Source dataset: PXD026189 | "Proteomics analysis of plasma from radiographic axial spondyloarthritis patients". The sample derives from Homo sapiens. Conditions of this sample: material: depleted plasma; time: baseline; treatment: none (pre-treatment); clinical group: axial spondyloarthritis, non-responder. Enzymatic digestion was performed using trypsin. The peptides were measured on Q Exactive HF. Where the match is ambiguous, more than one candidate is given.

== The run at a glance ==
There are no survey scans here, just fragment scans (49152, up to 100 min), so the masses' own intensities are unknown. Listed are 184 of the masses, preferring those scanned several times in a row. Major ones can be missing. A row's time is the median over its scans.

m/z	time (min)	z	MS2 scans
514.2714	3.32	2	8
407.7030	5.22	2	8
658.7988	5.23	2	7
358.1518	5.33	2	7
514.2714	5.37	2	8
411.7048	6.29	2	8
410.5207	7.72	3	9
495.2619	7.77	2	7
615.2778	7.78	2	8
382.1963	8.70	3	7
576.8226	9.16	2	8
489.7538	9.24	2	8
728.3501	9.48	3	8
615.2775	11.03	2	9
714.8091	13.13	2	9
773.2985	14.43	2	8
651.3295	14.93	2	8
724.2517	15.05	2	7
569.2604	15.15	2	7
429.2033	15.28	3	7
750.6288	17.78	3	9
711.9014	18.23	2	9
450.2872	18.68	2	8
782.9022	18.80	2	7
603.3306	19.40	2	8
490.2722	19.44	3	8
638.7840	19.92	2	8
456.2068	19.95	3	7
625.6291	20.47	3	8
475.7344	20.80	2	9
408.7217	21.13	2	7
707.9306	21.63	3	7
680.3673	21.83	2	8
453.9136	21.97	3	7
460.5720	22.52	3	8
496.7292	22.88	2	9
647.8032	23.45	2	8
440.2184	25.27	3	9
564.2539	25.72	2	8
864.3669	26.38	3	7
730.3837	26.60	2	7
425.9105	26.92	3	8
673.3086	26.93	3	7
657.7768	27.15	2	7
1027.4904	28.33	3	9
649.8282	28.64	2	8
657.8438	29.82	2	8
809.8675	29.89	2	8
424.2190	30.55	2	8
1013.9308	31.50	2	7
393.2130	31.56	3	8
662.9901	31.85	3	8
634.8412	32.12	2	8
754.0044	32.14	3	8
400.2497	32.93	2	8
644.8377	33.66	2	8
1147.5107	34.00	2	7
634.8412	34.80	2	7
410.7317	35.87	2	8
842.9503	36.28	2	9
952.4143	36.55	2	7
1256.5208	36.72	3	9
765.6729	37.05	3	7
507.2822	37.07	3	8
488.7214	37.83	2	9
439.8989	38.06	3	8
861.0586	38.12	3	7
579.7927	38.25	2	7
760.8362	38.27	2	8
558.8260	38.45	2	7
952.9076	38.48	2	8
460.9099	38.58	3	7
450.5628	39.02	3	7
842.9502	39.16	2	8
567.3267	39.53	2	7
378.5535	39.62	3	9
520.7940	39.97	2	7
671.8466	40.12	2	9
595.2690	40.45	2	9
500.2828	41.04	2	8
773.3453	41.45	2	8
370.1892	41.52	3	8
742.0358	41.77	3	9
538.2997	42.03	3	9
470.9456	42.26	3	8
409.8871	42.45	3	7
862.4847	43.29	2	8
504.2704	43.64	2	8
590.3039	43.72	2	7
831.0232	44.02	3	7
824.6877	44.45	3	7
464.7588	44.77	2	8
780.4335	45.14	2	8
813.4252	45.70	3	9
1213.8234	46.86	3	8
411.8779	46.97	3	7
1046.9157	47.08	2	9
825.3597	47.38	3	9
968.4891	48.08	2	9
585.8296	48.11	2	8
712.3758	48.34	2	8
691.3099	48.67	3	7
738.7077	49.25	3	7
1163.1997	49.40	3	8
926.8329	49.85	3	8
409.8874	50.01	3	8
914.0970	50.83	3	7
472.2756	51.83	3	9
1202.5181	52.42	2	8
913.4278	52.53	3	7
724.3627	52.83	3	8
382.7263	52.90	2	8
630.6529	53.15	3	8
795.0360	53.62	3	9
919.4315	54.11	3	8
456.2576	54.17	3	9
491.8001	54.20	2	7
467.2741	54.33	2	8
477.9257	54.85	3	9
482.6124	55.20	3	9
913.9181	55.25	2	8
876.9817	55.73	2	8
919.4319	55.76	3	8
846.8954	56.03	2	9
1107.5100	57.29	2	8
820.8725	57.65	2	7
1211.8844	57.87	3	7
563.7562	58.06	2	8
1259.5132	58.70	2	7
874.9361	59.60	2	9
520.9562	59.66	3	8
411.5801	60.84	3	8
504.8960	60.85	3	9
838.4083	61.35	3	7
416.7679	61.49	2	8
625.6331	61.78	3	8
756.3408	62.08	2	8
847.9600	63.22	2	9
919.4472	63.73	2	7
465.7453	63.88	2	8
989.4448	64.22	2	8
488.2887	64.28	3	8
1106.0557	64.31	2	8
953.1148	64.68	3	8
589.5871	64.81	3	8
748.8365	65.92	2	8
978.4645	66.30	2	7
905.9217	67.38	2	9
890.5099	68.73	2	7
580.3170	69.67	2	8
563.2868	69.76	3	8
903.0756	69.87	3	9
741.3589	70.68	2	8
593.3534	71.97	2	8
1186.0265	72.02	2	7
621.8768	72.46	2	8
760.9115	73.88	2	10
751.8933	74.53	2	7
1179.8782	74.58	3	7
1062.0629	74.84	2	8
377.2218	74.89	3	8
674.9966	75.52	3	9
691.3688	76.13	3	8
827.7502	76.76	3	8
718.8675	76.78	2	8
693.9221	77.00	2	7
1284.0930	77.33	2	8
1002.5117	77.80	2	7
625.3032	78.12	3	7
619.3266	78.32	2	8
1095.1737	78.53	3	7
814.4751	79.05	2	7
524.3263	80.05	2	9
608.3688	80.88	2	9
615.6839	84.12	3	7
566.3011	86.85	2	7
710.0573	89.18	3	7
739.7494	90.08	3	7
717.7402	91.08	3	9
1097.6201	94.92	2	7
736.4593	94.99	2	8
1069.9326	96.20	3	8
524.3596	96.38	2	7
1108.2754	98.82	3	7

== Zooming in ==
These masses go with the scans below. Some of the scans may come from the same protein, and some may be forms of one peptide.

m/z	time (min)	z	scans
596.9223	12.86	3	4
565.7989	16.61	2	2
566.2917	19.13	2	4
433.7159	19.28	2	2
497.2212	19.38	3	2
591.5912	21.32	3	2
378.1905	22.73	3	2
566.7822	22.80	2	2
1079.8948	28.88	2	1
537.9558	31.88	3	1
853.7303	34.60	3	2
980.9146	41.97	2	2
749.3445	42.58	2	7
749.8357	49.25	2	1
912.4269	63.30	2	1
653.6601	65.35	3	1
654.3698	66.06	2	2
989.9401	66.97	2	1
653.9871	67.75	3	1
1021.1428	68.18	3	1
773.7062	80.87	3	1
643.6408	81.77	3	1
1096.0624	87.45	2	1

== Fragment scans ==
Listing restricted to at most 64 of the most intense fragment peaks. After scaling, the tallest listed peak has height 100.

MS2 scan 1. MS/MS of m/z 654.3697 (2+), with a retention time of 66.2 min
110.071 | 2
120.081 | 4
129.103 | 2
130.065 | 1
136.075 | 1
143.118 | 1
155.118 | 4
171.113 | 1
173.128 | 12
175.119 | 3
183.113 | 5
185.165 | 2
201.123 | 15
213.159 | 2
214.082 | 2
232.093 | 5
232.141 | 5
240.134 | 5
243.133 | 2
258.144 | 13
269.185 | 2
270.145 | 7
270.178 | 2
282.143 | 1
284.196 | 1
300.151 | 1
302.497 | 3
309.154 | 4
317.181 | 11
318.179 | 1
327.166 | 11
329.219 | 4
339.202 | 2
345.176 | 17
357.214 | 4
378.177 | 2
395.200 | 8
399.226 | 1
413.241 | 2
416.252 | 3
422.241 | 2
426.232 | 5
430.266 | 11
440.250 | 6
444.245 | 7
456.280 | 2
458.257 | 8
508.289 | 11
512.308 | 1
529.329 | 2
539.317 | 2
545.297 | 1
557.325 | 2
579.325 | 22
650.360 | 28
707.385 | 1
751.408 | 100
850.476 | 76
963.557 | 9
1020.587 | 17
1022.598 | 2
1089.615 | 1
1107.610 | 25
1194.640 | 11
Annotation: y1 +R = 175.119, y2 +G = 232.141, y3 +Y = 395.200, y4 +L = 508.289, y5 +A = 579.325, y6 +A = 650.360, y7 +T = 751.408, y8 +V = 850.476, y9 +L = 963.557, y10 +G = 1020.587, y11 +S = 1107.610, y12 +S = 1194.640, b2 +LS = 201.123, b4 +SG = 345.176, b5 +L = 458.257, b6 +V = 557.325, y3-NH3 = 378.177, y11-H2O = 1089.615, y11-H2O++ = 545.297, b2-H2O = 183.113, b3-H2O = 270.145, b4-H2O = 327.166, b5-H2O = 440.250, b6-H2O = 539.317, a2 = 173.128, a4 = 317.181, a5 = 430.266, a6 = 529.329, int(GL-CO) = 143.118, int(GL) = 171.113, int(LV-CO) = 185.165, int(LV) = 213.159, int(SSG-H2O) = 214.082, int(SSG) = 232.093, int(SGL-H2O) = 240.134, int(SGL) = 258.144, int(GLV) = 270.178, int(SGLV) = 357.214, imm(Y) = 136.075
Suggested sequence: LSSGLVTAALYGR (confident)
Source protein: Biotinidase (BTD, P43251)

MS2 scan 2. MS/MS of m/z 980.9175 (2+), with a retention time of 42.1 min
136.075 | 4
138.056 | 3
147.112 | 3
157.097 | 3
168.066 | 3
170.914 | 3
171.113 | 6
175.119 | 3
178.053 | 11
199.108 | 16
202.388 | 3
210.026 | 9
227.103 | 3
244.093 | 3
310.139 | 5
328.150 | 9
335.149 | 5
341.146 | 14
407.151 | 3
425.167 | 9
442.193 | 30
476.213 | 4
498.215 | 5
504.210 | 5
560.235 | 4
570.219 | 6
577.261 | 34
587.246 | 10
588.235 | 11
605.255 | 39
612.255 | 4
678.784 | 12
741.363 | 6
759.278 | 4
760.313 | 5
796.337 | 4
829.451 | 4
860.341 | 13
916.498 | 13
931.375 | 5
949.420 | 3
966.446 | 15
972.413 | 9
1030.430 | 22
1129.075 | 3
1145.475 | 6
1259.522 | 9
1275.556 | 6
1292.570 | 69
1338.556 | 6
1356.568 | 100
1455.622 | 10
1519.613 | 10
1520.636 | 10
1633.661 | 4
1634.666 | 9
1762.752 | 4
Annotation: y1 +R = 175.119, y2 +C(+57.02) = 335.149, y3 +Y = 498.215, y4 +N = 612.255, y5 +M(+15.99) = 759.278, y6 +T = 860.341, y8 +GL = 1030.430, y9 +D = 1145.475, y10 +N = 1259.522, y11 +P = 1356.568, y11++ = 678.784, y12 +Y = 1519.613, y12++ = 760.313, y13 +N = 1633.661, b2 +TP = 199.108, b3 +E = 328.150, b4 +N = 442.193, b5 +Y = 605.255, b8 +PND = 931.375, y6-CH4SO = 796.337, y8-CH4SO = 966.446, y11-CH4SO = 1292.570, y11-H2O = 1338.556, y12-CH4SO = 1455.622, b3-H2O = 310.139, b4-NH3 = 425.167, b5-H2O = 587.246, b5-NH3 = 588.235, a2 = 171.113, a5 = 577.261, p-NH3++ = 972.413, int(PE) = 227.103, int(EN) = 244.093, int(PEN) = 341.146, int(LTM(+15.99)N) = 476.213, int(PENY) = 504.210, imm(Y) = 136.075, y13 iso1 = 1634.666
Suggested sequence: TPENYPNDGLTM(+15.99)NYC(+57.02)R (probable)
Source protein: Apolipoprotein(a) (LPA, P08519)

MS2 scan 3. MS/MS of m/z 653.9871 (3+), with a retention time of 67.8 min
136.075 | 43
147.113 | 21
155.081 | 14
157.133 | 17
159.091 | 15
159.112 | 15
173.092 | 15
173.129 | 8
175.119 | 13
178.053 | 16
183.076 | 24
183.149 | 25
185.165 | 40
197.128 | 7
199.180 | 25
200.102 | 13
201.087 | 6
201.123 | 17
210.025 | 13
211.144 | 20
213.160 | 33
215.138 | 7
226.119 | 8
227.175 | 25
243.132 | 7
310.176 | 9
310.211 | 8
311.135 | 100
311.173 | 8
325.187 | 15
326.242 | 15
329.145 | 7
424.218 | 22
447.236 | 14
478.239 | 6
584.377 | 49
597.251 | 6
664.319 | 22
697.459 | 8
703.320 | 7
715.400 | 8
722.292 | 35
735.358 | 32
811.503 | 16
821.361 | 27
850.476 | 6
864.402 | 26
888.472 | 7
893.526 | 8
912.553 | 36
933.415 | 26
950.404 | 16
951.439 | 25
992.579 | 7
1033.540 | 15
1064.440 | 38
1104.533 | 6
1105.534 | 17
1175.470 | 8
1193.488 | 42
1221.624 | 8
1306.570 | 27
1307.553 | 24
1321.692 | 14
Annotation: y1 +K = 147.113, y2 +Y = 310.176, y3 +H = 447.236, y5 +C(+57.02)N(+0.98) = 722.292, y6 +V = 821.361, y7 +E = 950.404, y8 +N = 1064.440, y9 +E = 1193.488, y9++ = 597.251, y10 +I = 1306.570, y11++ +V = 703.320, b2 +EA = 201.087, b3 +Q = 329.145, y9-H2O = 1175.470, b2-H2O = 183.076, b3-H2O = 311.135, b4-H2O = 424.218, b11-NH3 = 1221.624, a2 = 173.092, int(LLV) = 326.242, imm(Y) = 136.075
Suggested sequence: EAQLLVIENEVC(+57.02)N(+0.98)HYK (confident)
Source protein: Apolipoprotein(a) (LPA, P08519)

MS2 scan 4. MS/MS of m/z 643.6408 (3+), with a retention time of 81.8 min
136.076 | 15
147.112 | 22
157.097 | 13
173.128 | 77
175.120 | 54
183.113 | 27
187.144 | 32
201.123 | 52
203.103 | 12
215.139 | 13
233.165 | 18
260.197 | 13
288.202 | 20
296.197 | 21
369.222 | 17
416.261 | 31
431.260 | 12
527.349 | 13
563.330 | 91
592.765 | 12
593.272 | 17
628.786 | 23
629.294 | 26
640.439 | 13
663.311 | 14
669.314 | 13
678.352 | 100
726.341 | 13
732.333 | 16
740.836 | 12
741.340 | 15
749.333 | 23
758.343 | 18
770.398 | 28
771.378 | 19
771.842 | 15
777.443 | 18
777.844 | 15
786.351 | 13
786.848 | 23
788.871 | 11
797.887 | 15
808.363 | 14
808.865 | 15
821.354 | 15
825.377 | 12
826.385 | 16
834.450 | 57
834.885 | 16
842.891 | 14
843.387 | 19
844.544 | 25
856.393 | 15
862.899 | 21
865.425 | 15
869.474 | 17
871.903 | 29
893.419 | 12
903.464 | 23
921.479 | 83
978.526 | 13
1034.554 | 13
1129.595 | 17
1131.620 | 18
Annotation: none made
Suggested sequence: no confident match

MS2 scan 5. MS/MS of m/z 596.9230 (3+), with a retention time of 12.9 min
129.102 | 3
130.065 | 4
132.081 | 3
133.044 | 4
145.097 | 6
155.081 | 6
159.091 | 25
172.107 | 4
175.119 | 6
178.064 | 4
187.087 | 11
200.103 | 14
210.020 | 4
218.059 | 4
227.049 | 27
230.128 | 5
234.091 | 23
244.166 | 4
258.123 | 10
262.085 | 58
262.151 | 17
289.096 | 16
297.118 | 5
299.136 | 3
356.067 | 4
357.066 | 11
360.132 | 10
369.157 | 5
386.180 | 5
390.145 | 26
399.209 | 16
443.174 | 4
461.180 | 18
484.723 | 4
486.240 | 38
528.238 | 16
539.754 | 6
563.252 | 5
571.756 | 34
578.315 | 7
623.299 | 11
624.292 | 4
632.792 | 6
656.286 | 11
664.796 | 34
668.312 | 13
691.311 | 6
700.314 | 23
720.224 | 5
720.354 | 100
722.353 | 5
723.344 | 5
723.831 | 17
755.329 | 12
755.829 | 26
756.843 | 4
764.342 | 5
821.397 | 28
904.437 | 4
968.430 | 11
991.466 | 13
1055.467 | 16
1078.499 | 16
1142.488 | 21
Annotation: y1 +R = 175.119, y2 +S = 262.151, y3 +H = 399.209, y4 +S = 486.240, y5 +H = 623.299, y6 +P = 720.354, y7 +T = 821.397, y8 +M(+15.99) = 968.430, y8++ = 484.723, y9 +S = 1055.467, y9++ = 528.238, y10 +S = 1142.488, y10++ = 571.756, y11++ +W = 664.796, y12++ +A = 700.314, y13++ +Q = 764.342, b2 +TC(+57.02) = 262.085, b3 +Q = 390.145, b4 +A = 461.180, y8-CH4SO = 904.437, y9-CH4SO = 991.466, y10-CH4SO = 1078.499, y10-CH4SO++ = 539.754, y11-CH4SO++ = 632.792, y11-NH3++ = 656.286, y12-CH4SO++ = 668.312, y12-H2O++ = 691.311, y13-H2O++ = 755.329, y13-NH3++ = 755.829, b4-H2O = 443.174, a2 = 234.091, int(QA-CO) = 172.107, int(QA) = 200.103, int(AW-CO) = 230.128, int(AW) = 258.123, int(C(+57.02)Q) = 289.096, int(C(+57.02)QA) = 360.132, int(QAW) = 386.180, imm(C(cam)) = 133.044, imm(W) = 159.091
Suggested sequence: TC(+57.02)QAWSSM(+15.99)TPHSHSR (confident)
Source protein: Apolipoprotein(a) (LPA, P08519)

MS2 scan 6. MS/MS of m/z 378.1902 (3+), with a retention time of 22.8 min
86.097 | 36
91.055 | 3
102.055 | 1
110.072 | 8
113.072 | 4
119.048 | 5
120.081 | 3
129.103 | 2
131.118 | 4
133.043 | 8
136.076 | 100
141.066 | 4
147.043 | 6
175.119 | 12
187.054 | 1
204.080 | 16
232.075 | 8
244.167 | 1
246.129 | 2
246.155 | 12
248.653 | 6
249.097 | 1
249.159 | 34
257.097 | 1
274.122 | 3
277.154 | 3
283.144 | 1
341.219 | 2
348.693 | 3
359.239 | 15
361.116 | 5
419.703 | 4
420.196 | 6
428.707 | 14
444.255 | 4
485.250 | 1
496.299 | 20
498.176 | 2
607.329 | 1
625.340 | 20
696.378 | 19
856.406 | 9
Annotation: y1 +R = 175.119, y2 +A = 246.155, y3 +L = 359.239, y4 +H = 496.299, y4++ = 248.653, y5 +E = 625.340, y6 +A = 696.378, y6++ = 348.693, y7 +C(+57.02) = 856.406, y7++ = 428.707, y8++ +I = 485.250, b2 +YI = 277.154, y5-H2O = 607.329, y7-H2O++ = 419.703, y7-NH3++ = 420.196, a2 = 249.159, int(C(+57.02)A-CO) = 204.080, int(C(+57.02)A) = 232.075, int(IC(+57.02)-CO) = 246.129, int(IC(+57.02)) = 274.122, int(C(+57.02)AE) = 361.116, int(C(+57.02)AEH) = 498.176, imm(L/I) = 86.097, imm(E) = 102.055, imm(H) = 110.072, imm(C(cam)) = 133.043, imm(Y) = 136.076
Suggested sequence: YIC(+57.02)AEHLAR (confident)
Source protein: Apolipoprotein(a) (LPA, P08519)

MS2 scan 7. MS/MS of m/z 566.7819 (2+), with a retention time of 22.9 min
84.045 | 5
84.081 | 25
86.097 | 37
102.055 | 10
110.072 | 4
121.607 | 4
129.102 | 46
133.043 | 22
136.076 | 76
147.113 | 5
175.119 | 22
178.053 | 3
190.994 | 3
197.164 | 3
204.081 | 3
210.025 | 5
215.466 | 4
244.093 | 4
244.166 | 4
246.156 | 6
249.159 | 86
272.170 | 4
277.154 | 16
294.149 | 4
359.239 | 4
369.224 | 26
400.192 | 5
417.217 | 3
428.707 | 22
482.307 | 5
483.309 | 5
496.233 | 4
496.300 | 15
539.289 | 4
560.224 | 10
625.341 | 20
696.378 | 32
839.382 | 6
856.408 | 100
Same neutral mass as scan 6, in a different charge state and at about the same time. Recurring here: scan 6's y1, y2, y3, y4, y5, y6, y7 and y7++.
Annotation: y1 +R = 175.119, y2 +A = 246.156, y3 +L = 359.239, y4 +H = 496.300, y5 +E = 625.341, y6 +A = 696.378, y7 +C(+57.02) = 856.408, y7++ = 428.707, b2 +YI = 277.154, y7-NH3 = 839.382, a2 = 249.159, imm(E-H2O) = 84.045, imm(L/I) = 86.097, imm(E) = 102.055, imm(H) = 110.072, imm(C(cam)) = 133.043, imm(Y) = 136.076
Suggested sequence: YIC(+57.02)AEHLAR (confident)
Source protein: Apolipoprotein(a) (LPA, P08519)

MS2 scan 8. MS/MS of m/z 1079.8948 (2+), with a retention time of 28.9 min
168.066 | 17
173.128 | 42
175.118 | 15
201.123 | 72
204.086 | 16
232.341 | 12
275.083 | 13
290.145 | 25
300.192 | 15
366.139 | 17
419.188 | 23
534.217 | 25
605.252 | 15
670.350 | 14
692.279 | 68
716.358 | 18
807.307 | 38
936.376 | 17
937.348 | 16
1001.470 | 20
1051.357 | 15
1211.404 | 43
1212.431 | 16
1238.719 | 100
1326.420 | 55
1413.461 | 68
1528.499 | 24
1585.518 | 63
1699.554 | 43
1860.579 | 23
Annotation: y1 +R = 175.118, y2 +D = 290.145, y3 +E = 419.188, y4 +D = 534.217, y5 +A = 605.252, y6 +S = 692.279, y7 +D = 807.307, y10 +C(+57.02)DE = 1211.404, y11 +D = 1326.420, y12 +S = 1413.461, y13 +D = 1528.499, y14 +G = 1585.518, y15 +N = 1699.554, b2 +SL = 201.123, b3 +V = 300.192, a2 = 173.128
Suggested sequence: SLVC(+57.02)NGDSDC(+57.02)DEDSADEDR (confident)
Source protein: Complement component C7 (C7, P10643)

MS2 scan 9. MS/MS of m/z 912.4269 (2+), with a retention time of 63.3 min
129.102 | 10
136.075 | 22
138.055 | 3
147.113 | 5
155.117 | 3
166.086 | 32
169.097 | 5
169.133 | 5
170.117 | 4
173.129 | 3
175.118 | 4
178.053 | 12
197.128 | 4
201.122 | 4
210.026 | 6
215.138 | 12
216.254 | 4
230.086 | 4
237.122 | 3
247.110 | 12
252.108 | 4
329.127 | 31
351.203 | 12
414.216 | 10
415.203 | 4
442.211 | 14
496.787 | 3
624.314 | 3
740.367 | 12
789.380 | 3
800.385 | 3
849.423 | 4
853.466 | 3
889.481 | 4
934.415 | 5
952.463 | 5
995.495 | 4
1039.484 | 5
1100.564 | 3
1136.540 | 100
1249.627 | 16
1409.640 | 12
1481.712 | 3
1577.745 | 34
Annotation: y1 +R = 175.118, y6 = 740.367, y8 +PD = 952.463, y9 +S = 1039.484, y10 +P = 1136.540, y11 +L = 1249.627, y12 +C(+57.02) = 1409.640, y14 +PA = 1577.745, y14++ = 789.380, b2 +VM(+15.99) = 247.110, b4 +PA = 415.203, b4-CH4SO = 351.203, b6-CH4SO = 624.314, int(PA) = 169.097, int(VT-CO) = 173.129, int(VT) = 201.122, int(PAC(+57.02)) = 329.127, int(PAC(+57.02)L) = 442.211, imm(Y) = 136.075
Suggested sequence: VM(+15.99)PAC(+57.02)LPSPDYMVTAR (confident)
Source protein: Apolipoprotein(a) (LPA, P08519)

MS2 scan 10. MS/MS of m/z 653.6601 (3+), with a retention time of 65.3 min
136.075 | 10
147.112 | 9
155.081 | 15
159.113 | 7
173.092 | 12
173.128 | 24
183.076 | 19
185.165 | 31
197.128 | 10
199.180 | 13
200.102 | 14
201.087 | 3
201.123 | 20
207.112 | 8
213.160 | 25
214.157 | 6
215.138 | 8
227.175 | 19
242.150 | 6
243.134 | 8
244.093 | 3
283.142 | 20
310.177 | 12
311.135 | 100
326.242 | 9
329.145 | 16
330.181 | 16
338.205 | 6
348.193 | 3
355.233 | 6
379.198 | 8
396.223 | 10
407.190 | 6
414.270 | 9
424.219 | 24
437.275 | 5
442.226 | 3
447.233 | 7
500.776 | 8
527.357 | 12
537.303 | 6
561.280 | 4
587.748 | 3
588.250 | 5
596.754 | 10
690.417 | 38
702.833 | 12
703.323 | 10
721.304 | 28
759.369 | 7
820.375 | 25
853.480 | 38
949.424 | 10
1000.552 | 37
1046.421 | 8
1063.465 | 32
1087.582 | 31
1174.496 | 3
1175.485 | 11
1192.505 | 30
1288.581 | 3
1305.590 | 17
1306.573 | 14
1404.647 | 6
Compared with scan 3, this peptide measures about 0.98 Da lighter. The peaks in common include that scan's b2, b3, y1, y2 and y3. Moved by the same mass: that scan's y5 to 721.304, y6 to 820.375, y7 to 949.424, y8 to 1063.465, y9 to 1192.505.
Annotation: y1 +K = 147.112, y2 +Y = 310.177, y3 +H = 447.233, y4 +N = 561.280, y5 +C(+57.02) = 721.304, y6 +V = 820.375, y7 +E = 949.424, y8 +N = 1063.465, y9 +E = 1192.505, y9++ = 596.754, y10 +I = 1305.590, y11 +V = 1404.647, y11++ = 702.833, y12++ +L = 759.369, b2 +EA = 201.087, b3 +Q = 329.145, b4 +L = 442.226, y8-NH3 = 1046.421, y9-H2O = 1174.496, y9-NH3 = 1175.485, y9-H2O++ = 587.748, y9-NH3++ = 588.250, y10-NH3 = 1288.581, b2-H2O = 183.076, b3-H2O = 311.135, b4-H2O = 424.219, b5-H2O = 537.303, a2 = 173.092, int(LV-CO) = 185.165, int(LL-CO) = 199.180, int(AQ) = 200.102, int(LV) = 213.160, int(QL-CO) = 214.157, int(IE-CO) = 215.138, int(LL) = 227.175, int(QL) = 242.150, int(IE) = 243.134, int(EN) = 244.093, int(LLV) = 326.242, int(QLL) = 355.233, imm(Y) = 136.075
Suggested sequence: EAQLLVIENEVC(+57.02)NHYK (confident)
Source protein: Apolipoprotein(a) (LPA, P08519)

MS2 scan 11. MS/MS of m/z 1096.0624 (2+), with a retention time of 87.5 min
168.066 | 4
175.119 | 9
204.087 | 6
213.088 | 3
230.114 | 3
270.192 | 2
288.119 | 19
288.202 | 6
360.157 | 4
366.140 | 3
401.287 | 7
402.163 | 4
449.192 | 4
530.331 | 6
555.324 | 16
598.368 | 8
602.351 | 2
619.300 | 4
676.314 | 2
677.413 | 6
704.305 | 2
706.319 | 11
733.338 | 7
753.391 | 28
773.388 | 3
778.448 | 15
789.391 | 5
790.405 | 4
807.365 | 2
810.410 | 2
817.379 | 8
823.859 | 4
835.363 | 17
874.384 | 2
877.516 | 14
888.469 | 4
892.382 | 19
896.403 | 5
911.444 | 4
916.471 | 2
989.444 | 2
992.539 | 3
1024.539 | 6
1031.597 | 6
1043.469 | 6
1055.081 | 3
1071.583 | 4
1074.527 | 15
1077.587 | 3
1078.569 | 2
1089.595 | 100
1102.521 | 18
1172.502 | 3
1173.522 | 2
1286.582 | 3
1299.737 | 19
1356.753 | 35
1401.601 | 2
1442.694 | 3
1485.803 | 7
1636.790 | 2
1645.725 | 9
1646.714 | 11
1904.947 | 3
Annotation: y1 +R = 175.119, y2 +L = 288.202, y3 +L = 401.287, y4 +E = 530.331, y6 +TF = 778.448, y7 +V = 877.516, y8 +D = 992.539, y9 +P = 1089.595, y11 +PI = 1299.737, y12 +G = 1356.753, y13 +E = 1485.803, y14 +C(+47.98) = 1636.790, b5 = 555.324, b6 +C(+47.98) = 706.319, b7 +E = 835.363, b8 +G = 892.382, b9 +P = 989.444, b10 +I = 1102.521, y2-H2O = 270.192, y9-H2O = 1071.583, a7 = 807.365, a10 = 1074.527, int(PD) = 213.088
Suggested sequence: DAVLRC(+47.98)EGPIPDVTFELLR (probable)
Source protein: Alpha-1B-glycoprotein (A1BG, P04217)

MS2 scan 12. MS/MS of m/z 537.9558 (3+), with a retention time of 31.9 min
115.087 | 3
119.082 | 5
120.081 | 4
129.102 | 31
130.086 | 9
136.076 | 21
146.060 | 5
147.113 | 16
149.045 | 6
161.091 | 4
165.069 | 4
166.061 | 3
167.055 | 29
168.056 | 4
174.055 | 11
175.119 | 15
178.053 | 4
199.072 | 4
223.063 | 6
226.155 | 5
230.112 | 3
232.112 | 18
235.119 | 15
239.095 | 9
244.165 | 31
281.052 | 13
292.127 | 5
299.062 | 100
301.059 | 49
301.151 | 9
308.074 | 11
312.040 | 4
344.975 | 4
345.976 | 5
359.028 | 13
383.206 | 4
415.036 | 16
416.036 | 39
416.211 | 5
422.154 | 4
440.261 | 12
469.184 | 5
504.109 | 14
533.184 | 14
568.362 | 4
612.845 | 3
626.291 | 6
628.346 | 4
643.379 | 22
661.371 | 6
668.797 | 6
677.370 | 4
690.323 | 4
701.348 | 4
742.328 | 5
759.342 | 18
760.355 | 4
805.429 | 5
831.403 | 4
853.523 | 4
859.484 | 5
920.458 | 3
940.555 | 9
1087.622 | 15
Annotation: y1 +K = 147.113, y2 +P = 244.165, y6 = 643.379, y8 +PL = 853.523, y11++ +KEN = 612.845, b6 = 759.342, y1-H2O = 129.102, y1-NH3 = 130.086, y2-H2O = 226.155, b6-NH3 = 742.328, a2 = 232.112
Suggested sequence: C(+57.02)VQKENPLTQAVPK (probable)
Source protein: Complement component C7 (C7, P10643)

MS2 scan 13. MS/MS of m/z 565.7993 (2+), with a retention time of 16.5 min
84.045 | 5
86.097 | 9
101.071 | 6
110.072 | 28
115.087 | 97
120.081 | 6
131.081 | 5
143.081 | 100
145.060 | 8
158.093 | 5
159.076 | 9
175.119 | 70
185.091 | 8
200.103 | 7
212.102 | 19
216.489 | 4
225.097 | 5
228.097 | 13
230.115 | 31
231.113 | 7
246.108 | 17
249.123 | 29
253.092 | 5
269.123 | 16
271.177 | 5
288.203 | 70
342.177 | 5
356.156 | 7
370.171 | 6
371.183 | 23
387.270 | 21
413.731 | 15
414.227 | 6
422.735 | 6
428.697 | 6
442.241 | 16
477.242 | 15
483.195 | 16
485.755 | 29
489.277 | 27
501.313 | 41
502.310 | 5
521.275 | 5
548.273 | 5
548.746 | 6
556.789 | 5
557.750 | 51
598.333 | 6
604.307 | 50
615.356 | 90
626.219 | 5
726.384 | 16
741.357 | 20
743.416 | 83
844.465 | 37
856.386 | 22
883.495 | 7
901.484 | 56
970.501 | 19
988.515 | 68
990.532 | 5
Annotation: y1 +R = 175.119, y2 +L = 288.203, y3 +V = 387.270, y4 +N = 501.313, y5 +N = 615.356, y6 +Q = 743.416, y7 +T = 844.465, y7++ = 422.735, y8 +G = 901.484, y9 +S = 988.515, b2 +AA = 143.081, b3 +S = 230.115, y1-NH3 = 158.093, y2-NH3 = 271.177, y5-NH3 = 598.333, y6-NH3 = 726.384, y7-H2O++ = 413.731, y8-H2O++ = 442.241, y9-H2O = 970.501, y9-H2O++ = 485.755, y10-H2O++ = 521.275, b3-H2O = 212.102, b4-H2O = 269.123, b5-H2O = 370.171, a2 = 115.087, p-H2O++ = 556.789, int(AS-CO) = 131.081, int(SG) = 145.060, int(AS) = 159.076, int(SGT-H2O) = 228.097, int(SGT) = 246.108, imm(Q-NH3) = 84.045, imm(L/I) = 86.097, imm(Q) = 101.071
Suggested sequence: AASGTQNNVLR (confident)
Source protein: Complement component C7 (C7, P10643)

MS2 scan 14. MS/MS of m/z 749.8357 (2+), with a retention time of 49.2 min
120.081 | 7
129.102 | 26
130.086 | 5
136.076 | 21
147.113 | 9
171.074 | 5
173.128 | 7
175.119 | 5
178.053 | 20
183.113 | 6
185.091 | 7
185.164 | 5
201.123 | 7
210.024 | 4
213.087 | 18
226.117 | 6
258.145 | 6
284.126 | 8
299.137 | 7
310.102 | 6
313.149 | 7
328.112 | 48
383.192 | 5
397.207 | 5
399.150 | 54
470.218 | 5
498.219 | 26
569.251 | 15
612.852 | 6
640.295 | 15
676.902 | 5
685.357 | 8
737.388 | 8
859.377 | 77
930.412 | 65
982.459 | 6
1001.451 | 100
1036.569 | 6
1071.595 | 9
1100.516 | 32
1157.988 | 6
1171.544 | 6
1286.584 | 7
Annotation: y1 +R = 175.119, y6 = 859.377, y7 +A = 930.412, y8 +A = 1001.451, y9 +V = 1100.516, y10 +A = 1171.544, y11 +D = 1286.584, b2 +N(+0.98)P = 213.087, b3 +D = 328.112, b4 +A = 399.150, b5 +V = 498.219, b6 +A = 569.251, b7 +A = 640.295, b3-H2O = 310.102, a2 = 185.091, int(PDA) = 284.126, int(PDAV) = 383.192, imm(Y) = 136.076
Suggested sequence: N(+0.98)PDAVAAPYC(+57.02)YTR (confident)
Source protein: Apolipoprotein(a) (LPA, P08519)

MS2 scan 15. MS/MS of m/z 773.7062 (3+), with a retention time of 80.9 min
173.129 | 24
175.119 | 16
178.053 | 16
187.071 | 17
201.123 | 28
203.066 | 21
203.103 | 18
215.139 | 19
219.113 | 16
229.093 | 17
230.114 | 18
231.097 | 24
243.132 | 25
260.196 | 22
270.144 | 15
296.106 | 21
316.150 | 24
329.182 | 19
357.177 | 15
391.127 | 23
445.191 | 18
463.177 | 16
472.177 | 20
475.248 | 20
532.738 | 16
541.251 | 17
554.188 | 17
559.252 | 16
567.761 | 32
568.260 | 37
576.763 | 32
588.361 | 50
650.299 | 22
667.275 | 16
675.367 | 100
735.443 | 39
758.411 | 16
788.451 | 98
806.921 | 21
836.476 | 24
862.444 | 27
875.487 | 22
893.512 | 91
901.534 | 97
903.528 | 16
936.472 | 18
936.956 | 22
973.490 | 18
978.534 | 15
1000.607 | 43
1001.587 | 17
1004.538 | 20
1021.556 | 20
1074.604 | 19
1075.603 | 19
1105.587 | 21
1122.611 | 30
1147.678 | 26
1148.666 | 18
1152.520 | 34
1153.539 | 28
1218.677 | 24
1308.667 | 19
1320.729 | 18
Annotation: y2 +LK = 260.196, y6 = 588.361, y7 +F = 735.443, y8 +T = 836.476, y9 +G = 893.512, y10 +Q = 1021.556, y11 +T = 1122.611, y13 +GE = 1308.667, b2 +TE = 231.097, b3 +C(+57.02) = 391.127, b4 +Y = 554.188, b5 +I = 667.275, y9-H2O = 875.487, y10-NH3 = 1004.538, y11-NH3 = 1105.587, a2 = 203.103, int(GTGL) = 329.182
Suggested sequence: TEC(+57.02)YITGWGETQGTFGTGLLK (confident)
Source protein: Apolipoprotein(a) (LPA, P08519)

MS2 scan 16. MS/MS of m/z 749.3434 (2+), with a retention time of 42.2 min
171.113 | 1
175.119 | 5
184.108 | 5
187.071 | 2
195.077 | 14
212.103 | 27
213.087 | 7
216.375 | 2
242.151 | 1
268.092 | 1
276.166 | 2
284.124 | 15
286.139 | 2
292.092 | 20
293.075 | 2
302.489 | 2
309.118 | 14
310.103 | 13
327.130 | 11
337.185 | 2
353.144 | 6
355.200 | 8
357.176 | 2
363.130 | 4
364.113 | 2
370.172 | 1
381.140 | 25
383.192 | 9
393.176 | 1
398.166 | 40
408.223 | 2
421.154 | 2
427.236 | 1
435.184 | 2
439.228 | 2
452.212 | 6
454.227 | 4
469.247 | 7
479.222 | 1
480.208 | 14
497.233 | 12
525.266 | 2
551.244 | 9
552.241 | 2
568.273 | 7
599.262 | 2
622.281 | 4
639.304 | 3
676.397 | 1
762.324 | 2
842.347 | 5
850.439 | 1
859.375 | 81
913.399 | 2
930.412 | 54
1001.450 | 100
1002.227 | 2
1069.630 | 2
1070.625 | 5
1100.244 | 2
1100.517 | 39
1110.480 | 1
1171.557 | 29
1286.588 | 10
Against scan 14, this peptide measures about 0.98 Da lighter. Recurring here: scan 14's y1, y6, y7, y8, y9, y10 and y11. Shifted by that mass: scan 14's b2 to 212.103, b3 to 327.130, b4 to 398.166, b5 to 497.233, b6 to 568.273.
Annotation: y1 +R = 175.119, y2 +T = 276.166, y3 +Y = 439.228, y4 +C(+57.02) = 599.262, y5 +Y = 762.324, y6 +P = 859.375, y7 +A = 930.412, y8 +A = 1001.450, y9 +V = 1100.517, y10 +A = 1171.557, y11 +D = 1286.588, b2 +NP = 212.103, b3 +D = 327.130, b4 +A = 398.166, b5 +V = 497.233, b6 +A = 568.273, b7 +A = 639.304, y6-NH3 = 842.347, b2-NH3 = 195.077, b3-H2O = 309.118, b3-NH3 = 310.103, b4-NH3 = 381.140, b5-H2O = 479.222, b5-NH3 = 480.208, b6-NH3 = 551.244, b7-NH3 = 622.281, a2 = 184.108, a4 = 370.172, int(AV) = 171.113, int(DA) = 187.071, int(PD) = 213.087, int(AVA) = 242.151, int(PDA) = 284.124, int(DAV) = 286.139, int(DAVA) = 357.176, int(PDAV) = 383.192, int(PYC(+57.02)) = 421.154, int(PDAVA) = 454.227, int(PDAVAA) = 525.266
Suggested sequence: NPDAVAAPYC(+57.02)YTR (confident)
Source protein: Apolipoprotein(a) (LPA, P08519)

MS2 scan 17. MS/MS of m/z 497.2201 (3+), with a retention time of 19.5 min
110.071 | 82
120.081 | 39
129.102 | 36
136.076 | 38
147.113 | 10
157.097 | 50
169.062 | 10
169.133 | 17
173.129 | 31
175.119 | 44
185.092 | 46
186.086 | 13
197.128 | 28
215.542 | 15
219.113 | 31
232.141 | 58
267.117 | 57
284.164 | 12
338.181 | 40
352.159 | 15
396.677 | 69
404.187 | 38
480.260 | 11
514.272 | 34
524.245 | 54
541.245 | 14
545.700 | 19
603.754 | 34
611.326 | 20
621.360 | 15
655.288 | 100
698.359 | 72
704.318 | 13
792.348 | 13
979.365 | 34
Annotation: y1 +R = 175.119, y2 +G = 232.141, y4 +GD = 404.187, y5 +H = 541.245, y6 +Y = 704.318, y8 +DC(+57.02) = 979.365, y10++ +VQ = 603.754, b2 +SP = 185.092, b3 +V = 284.164, y9-NH3++ = 545.700, a2 = 157.097, imm(H) = 110.071, imm(Y) = 136.076
Suggested sequence: SPVVQDC(+57.02)YHGDGR (confident)
Source protein: Apolipoprotein(a) (LPA, P08519)

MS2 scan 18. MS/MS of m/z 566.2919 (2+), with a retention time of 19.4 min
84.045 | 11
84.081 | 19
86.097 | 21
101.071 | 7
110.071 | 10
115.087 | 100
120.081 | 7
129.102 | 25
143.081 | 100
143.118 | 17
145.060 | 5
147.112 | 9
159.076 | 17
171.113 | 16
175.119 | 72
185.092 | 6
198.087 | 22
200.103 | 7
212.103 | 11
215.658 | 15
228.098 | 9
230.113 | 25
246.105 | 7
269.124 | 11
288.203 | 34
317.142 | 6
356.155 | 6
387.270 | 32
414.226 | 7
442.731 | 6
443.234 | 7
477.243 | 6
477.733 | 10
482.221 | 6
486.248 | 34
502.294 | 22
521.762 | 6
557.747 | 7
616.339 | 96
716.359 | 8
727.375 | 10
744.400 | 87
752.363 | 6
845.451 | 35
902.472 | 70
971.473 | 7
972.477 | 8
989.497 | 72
Compared with scan 13, this peptide measures about 0.99 Da heavier. Shared peaks include that scan's b2, b3, y1, y2 and y3. Moved by the same mass: scan 13's y4 to 502.294, y5 to 616.339, y6 to 744.400, y7 to 845.451, y8 to 902.472.
Annotation: y1 +R = 175.119, y2 +L = 288.203, y3 +V = 387.270, y4 +N(+0.98) = 502.294, y5 +N = 616.339, y6 +Q = 744.400, y7 +T = 845.451, y8 +G = 902.472, y9 +S = 989.497, b2 +AA = 143.081, b3 +S = 230.113, y6-NH3 = 727.375, y7-H2O++ = 414.226, y8-H2O++ = 442.731, y9-NH3 = 972.477, y9-H2O++ = 486.248, y10-H2O++ = 521.762, b3-H2O = 212.103, b4-H2O = 269.124, a2 = 115.087, int(SG) = 145.060, int(AS) = 159.076, int(ASGT) = 317.142, imm(Q-NH3) = 84.045, imm(L/I) = 86.097, imm(Q) = 101.071, y8-H2O++ iso1 = 443.234
Suggested sequence: AASGTQNN(+0.98)VLR (probable)
Source protein: Complement component C7 (C7, P10643)

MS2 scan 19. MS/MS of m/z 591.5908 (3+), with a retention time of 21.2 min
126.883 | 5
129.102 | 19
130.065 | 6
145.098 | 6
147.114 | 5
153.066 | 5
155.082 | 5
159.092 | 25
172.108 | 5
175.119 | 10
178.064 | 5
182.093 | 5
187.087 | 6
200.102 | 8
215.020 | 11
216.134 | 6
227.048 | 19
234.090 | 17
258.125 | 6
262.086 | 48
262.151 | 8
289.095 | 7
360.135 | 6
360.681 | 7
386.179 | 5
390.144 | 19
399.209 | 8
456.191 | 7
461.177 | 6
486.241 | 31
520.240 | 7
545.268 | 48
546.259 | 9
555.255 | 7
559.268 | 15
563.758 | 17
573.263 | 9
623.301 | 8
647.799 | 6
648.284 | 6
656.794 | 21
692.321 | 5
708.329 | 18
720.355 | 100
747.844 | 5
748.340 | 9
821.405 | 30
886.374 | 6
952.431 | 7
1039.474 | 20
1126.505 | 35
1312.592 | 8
Against scan 5, this peptide measures about 16.00 Da lighter. The peaks in common include that scan's b4, y1, y2, y3, y4, y5, y6 and y7. Shifted by that mass, divided by the ion's charge: scan 5's y8 to 952.431, y9 to 1039.474, y9++ to 520.240, y10 to 1126.505, y10++ to 563.758.
Annotation: y1 +R = 175.119, y2 +S = 262.151, y3 +H = 399.209, y4 +S = 486.241, y5 +H = 623.301, y6 +P = 720.355, y6++ = 360.681, y7 +T = 821.405, y8 +M = 952.431, y9 +S = 1039.474, y9++ = 520.240, y10 +S = 1126.505, y10++ = 563.758, y11 +W = 1312.592, y11++ = 656.794, y12++ +A = 692.321, b2 +TC(+57.02) = 262.086, b3 +Q = 390.144, b4 +A = 461.177, y11-H2O++ = 647.799, y11-NH3++ = 648.284, a2 = 234.090, int(QA-CO) = 172.108, int(QA) = 200.102, int(AW) = 258.125, int(C(+57.02)Q) = 289.095, int(C(+57.02)QA) = 360.135, int(QAW) = 386.179, imm(W) = 159.092
Suggested sequence: TC(+57.02)QAWSSMTPHSHSR (confident)
Source protein: Apolipoprotein(a) (LPA, P08519)

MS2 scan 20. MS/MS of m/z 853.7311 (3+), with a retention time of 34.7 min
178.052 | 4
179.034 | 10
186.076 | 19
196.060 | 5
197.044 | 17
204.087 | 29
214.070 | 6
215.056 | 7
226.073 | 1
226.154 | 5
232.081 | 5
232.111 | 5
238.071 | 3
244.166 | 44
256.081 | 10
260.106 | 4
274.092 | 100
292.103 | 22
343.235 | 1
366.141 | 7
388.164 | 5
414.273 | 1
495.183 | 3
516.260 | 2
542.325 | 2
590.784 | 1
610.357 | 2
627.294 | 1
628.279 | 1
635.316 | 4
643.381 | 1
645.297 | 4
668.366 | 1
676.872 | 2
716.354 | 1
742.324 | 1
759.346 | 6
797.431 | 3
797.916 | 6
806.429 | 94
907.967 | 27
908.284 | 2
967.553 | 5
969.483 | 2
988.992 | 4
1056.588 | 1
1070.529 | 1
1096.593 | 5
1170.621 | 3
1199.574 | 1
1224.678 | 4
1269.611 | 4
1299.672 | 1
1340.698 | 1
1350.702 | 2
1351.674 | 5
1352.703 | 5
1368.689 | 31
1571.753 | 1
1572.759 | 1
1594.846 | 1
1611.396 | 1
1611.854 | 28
Annotation: y2 +PK = 244.166, y3 +V = 343.235, y4 +A = 414.273, y5 +Q = 542.325, y6 +T = 643.381, y9 +NPL = 967.553, y10 +E = 1096.593, y11 +K = 1224.678, y12++ +Q = 676.872, b2 +C(+57.02)V = 260.106, b3 +Q = 388.164, b4 +K = 516.260, b5 +E = 645.297, b6 +N = 759.346, b8 +PL = 969.483, b9 +T = 1070.529, b11 +QA = 1269.611, b11++ = 635.316, b12 +V = 1368.689, y2-H2O = 226.154, y12-NH3++ = 668.366, b5-H2O = 627.294, b5-NH3 = 628.279, b6-NH3 = 742.324, b10-H2O++ = 590.784, b12-H2O = 1350.702, b12-NH3 = 1351.674, a2 = 232.111, a12 = 1340.698, HexNAc-H2O oxonium = 186.076, HexNAc oxonium = 204.087, NeuAc-H2O oxonium = 274.092, NeuAc oxonium = 292.103, HexHexNAc oxonium = 366.141, Y0++ = 806.429, Y1++ = 907.967, Y0 = 1611.854, int(PLTQAV) = 610.357
Suggested sequence: C(+57.02)VQKENPLT(+947.32)QAVPK (probable)
Source protein: Complement component C7 (C7, P10643)

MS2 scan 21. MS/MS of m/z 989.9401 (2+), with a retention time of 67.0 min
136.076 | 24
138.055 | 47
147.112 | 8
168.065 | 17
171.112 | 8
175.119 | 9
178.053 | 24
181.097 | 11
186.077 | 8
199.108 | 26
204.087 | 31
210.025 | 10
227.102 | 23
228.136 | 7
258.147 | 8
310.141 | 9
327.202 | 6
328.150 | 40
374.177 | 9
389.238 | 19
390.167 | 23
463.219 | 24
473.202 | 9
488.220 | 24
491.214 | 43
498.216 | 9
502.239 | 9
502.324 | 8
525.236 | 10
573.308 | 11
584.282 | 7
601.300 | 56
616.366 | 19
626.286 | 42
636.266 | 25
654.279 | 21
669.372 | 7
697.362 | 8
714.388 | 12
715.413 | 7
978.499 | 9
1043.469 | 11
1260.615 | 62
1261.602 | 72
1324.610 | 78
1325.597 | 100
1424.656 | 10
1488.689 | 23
Annotation: y1 +R = 175.119, y3 +YC(+57.02) = 498.216, y8 = 1043.469, y11 +PNA = 1325.597, b2 +TP = 199.108, b3 +E = 328.150, b4 +Y = 491.214, b5 +Y = 654.279, y11-CH4SO = 1261.602, y12-CH4SO = 1424.656, b2-H2O = 181.097, b3-H2O = 310.141, b4-H2O = 473.202, b5-H2O = 636.266, a2 = 171.112, a4 = 463.219, a5 = 626.286, int(PEY) = 390.167, imm(Y) = 136.076
Suggested sequence: TPEYYPNAGLIM(+15.99)N(+0.98)YC(+57.02)R (likely)
Source protein: Apolipoprotein(a) (LPA, P08519), if the peptide is right

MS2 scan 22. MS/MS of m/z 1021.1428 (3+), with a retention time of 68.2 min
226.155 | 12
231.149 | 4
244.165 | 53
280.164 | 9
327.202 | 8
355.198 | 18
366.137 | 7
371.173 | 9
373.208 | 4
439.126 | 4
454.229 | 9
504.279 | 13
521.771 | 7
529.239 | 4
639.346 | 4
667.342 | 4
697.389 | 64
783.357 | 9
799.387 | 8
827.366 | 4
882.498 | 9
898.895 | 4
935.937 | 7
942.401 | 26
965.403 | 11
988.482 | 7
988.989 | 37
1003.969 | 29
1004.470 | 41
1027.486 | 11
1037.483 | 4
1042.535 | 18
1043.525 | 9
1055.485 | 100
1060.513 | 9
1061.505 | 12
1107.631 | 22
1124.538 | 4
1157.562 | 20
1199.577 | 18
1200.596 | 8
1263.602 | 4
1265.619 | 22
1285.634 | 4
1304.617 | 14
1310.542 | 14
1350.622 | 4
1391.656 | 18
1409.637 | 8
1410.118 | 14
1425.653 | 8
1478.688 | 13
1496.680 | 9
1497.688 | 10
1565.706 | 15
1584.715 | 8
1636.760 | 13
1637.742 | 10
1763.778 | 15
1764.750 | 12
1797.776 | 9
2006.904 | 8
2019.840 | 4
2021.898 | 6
Annotation: y2 +PK = 244.165, y3 +E = 373.208, y6 +PQV = 697.389, y8 +GK = 882.498, y9 +C(+57.02) = 1042.535, y9++ = 521.771, y10 +D = 1157.562, y11 +F = 1304.617, y12 +S = 1391.656, y13 +S = 1478.688, y14 +S = 1565.706, y14++ = 783.357, y15 +A = 1636.760, y16++ +C(+57.02) = 898.895, y18 +PL = 2006.904, y18++ = 1003.969, y19++ +I = 1060.513, b4 = 504.279, b5 +Y = 667.342, b6 +C(+57.02) = 827.366, b7 +D = 942.401, b8 +I = 1055.485, b10 +PL = 1265.619, b11 +C(+57.02) = 1425.653, b12 +A = 1496.680, b24++ = 1409.637, y2-H2O = 226.155, y3-H2O = 355.198, b8-H2O = 1037.483, a5 = 639.346, a8 = 1027.486, int(PLC(+57.02)) = 371.173, int(DYC(+57.02)) = 439.126, int(PQVE) = 454.229, int(PLC(+57.02)AS) = 529.239, y18++ iso1 = 1004.470, b12 iso1 = 1497.688
Suggested sequence: KLFDYC(+57.02)DIPLC(+57.02)ASSSFDC(+57.02)GKPQVEPK (confident)
Source protein: Apolipoprotein(a) (LPA, P08519)

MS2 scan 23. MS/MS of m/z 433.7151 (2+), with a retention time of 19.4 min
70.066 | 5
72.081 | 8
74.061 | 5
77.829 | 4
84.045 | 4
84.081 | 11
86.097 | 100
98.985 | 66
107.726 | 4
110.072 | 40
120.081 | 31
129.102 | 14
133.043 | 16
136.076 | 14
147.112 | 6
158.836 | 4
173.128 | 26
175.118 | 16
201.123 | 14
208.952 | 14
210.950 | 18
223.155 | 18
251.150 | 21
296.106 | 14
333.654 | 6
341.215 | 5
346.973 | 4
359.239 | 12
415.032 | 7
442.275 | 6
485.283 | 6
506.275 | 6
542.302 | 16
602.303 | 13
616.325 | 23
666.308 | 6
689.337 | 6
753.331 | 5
Annotation: y1 +R = 175.118, y3 +AI = 359.239, y4 +M(+15.99) = 506.275, y5 +C(+57.02) = 666.308, y5++ = 333.654, y6 +S = 753.331, b2 +LS = 201.123, y4-CH4SO = 442.275, y5-CH4SO = 602.303, y6-CH4SO = 689.337, a2 = 173.128, imm(L/I) = 86.097, imm(C(cam)) = 133.043
Suggested sequence: LSC(+57.02)M(+15.99)AIR (likely); else LSC(+57.02)M(+15.99)LAR (unlikely)
Source protein: Biotinidase (BTD, P43251), if the peptide is right

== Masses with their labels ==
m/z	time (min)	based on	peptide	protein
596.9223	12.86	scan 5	TC(+57.02)QAWSSM(+15.99)TPHSHSR	LPA
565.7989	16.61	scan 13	AASGTQNNVLR	C7
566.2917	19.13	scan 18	AASGTQNN(+0.98)VLR	C7
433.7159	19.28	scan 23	LSC(+57.02)M(+15.99)AIR (uncertain)	BTD, if the peptide is right
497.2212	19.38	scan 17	SPVVQDC(+57.02)YHGDGR	LPA
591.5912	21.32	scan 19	TC(+57.02)QAWSSMTPHSHSR	LPA
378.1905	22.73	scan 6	YIC(+57.02)AEHLAR	LPA
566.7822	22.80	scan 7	YIC(+57.02)AEHLAR	LPA
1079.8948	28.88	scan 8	SLVC(+57.02)NGDSDC(+57.02)DEDSADEDR	C7
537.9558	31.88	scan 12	C(+57.02)VQKENPLTQAVPK	C7
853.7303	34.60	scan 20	C(+57.02)VQKENPLT(+947.32)QAVPK	C7
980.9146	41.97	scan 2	TPENYPNDGLTM(+15.99)NYC(+57.02)R	LPA
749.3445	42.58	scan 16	NPDAVAAPYC(+57.02)YTR	LPA
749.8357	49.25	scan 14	N(+0.98)PDAVAAPYC(+57.02)YTR	LPA
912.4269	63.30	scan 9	VM(+15.99)PAC(+57.02)LPSPDYMVTAR	LPA
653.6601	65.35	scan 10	EAQLLVIENEVC(+57.02)NHYK	LPA
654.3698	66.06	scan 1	LSSGLVTAALYGR	BTD
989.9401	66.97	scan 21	TPEYYPNAGLIM(+15.99)N(+0.98)YC(+57.02)R (uncertain)	LPA, if the peptide is right
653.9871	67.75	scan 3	EAQLLVIENEVC(+57.02)N(+0.98)HYK	LPA
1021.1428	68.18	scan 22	KLFDYC(+57.02)DIPLC(+57.02)ASSSFDC(+57.02)GKPQVEPK	LPA
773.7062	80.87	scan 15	TEC(+57.02)YITGWGETQGTFGTGLLK	LPA
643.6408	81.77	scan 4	no label	-
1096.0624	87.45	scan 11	DAVLRC(+47.98)EGPIPDVTFELLR	A1BG

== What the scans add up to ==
- Scans 2, 3, 5, 6, 7, 9, 10, 14, 15, 16, 17, 19 and 22: 9 peptides of Apolipoprotein(a) (LPA, P08519). These scans cover residues 79-91, 162-176, 1496-1508, 1651-1666, 1789-1814 and 1920-1981 of its 2040 residues. Scan 21 may belong here too.
- Scans 8, 12, 13, 18 and 20: 3 peptides of Complement component C7 (C7, P10643). These scans cover residues 100-118, 362-372 and 688-701 of its 843 residues.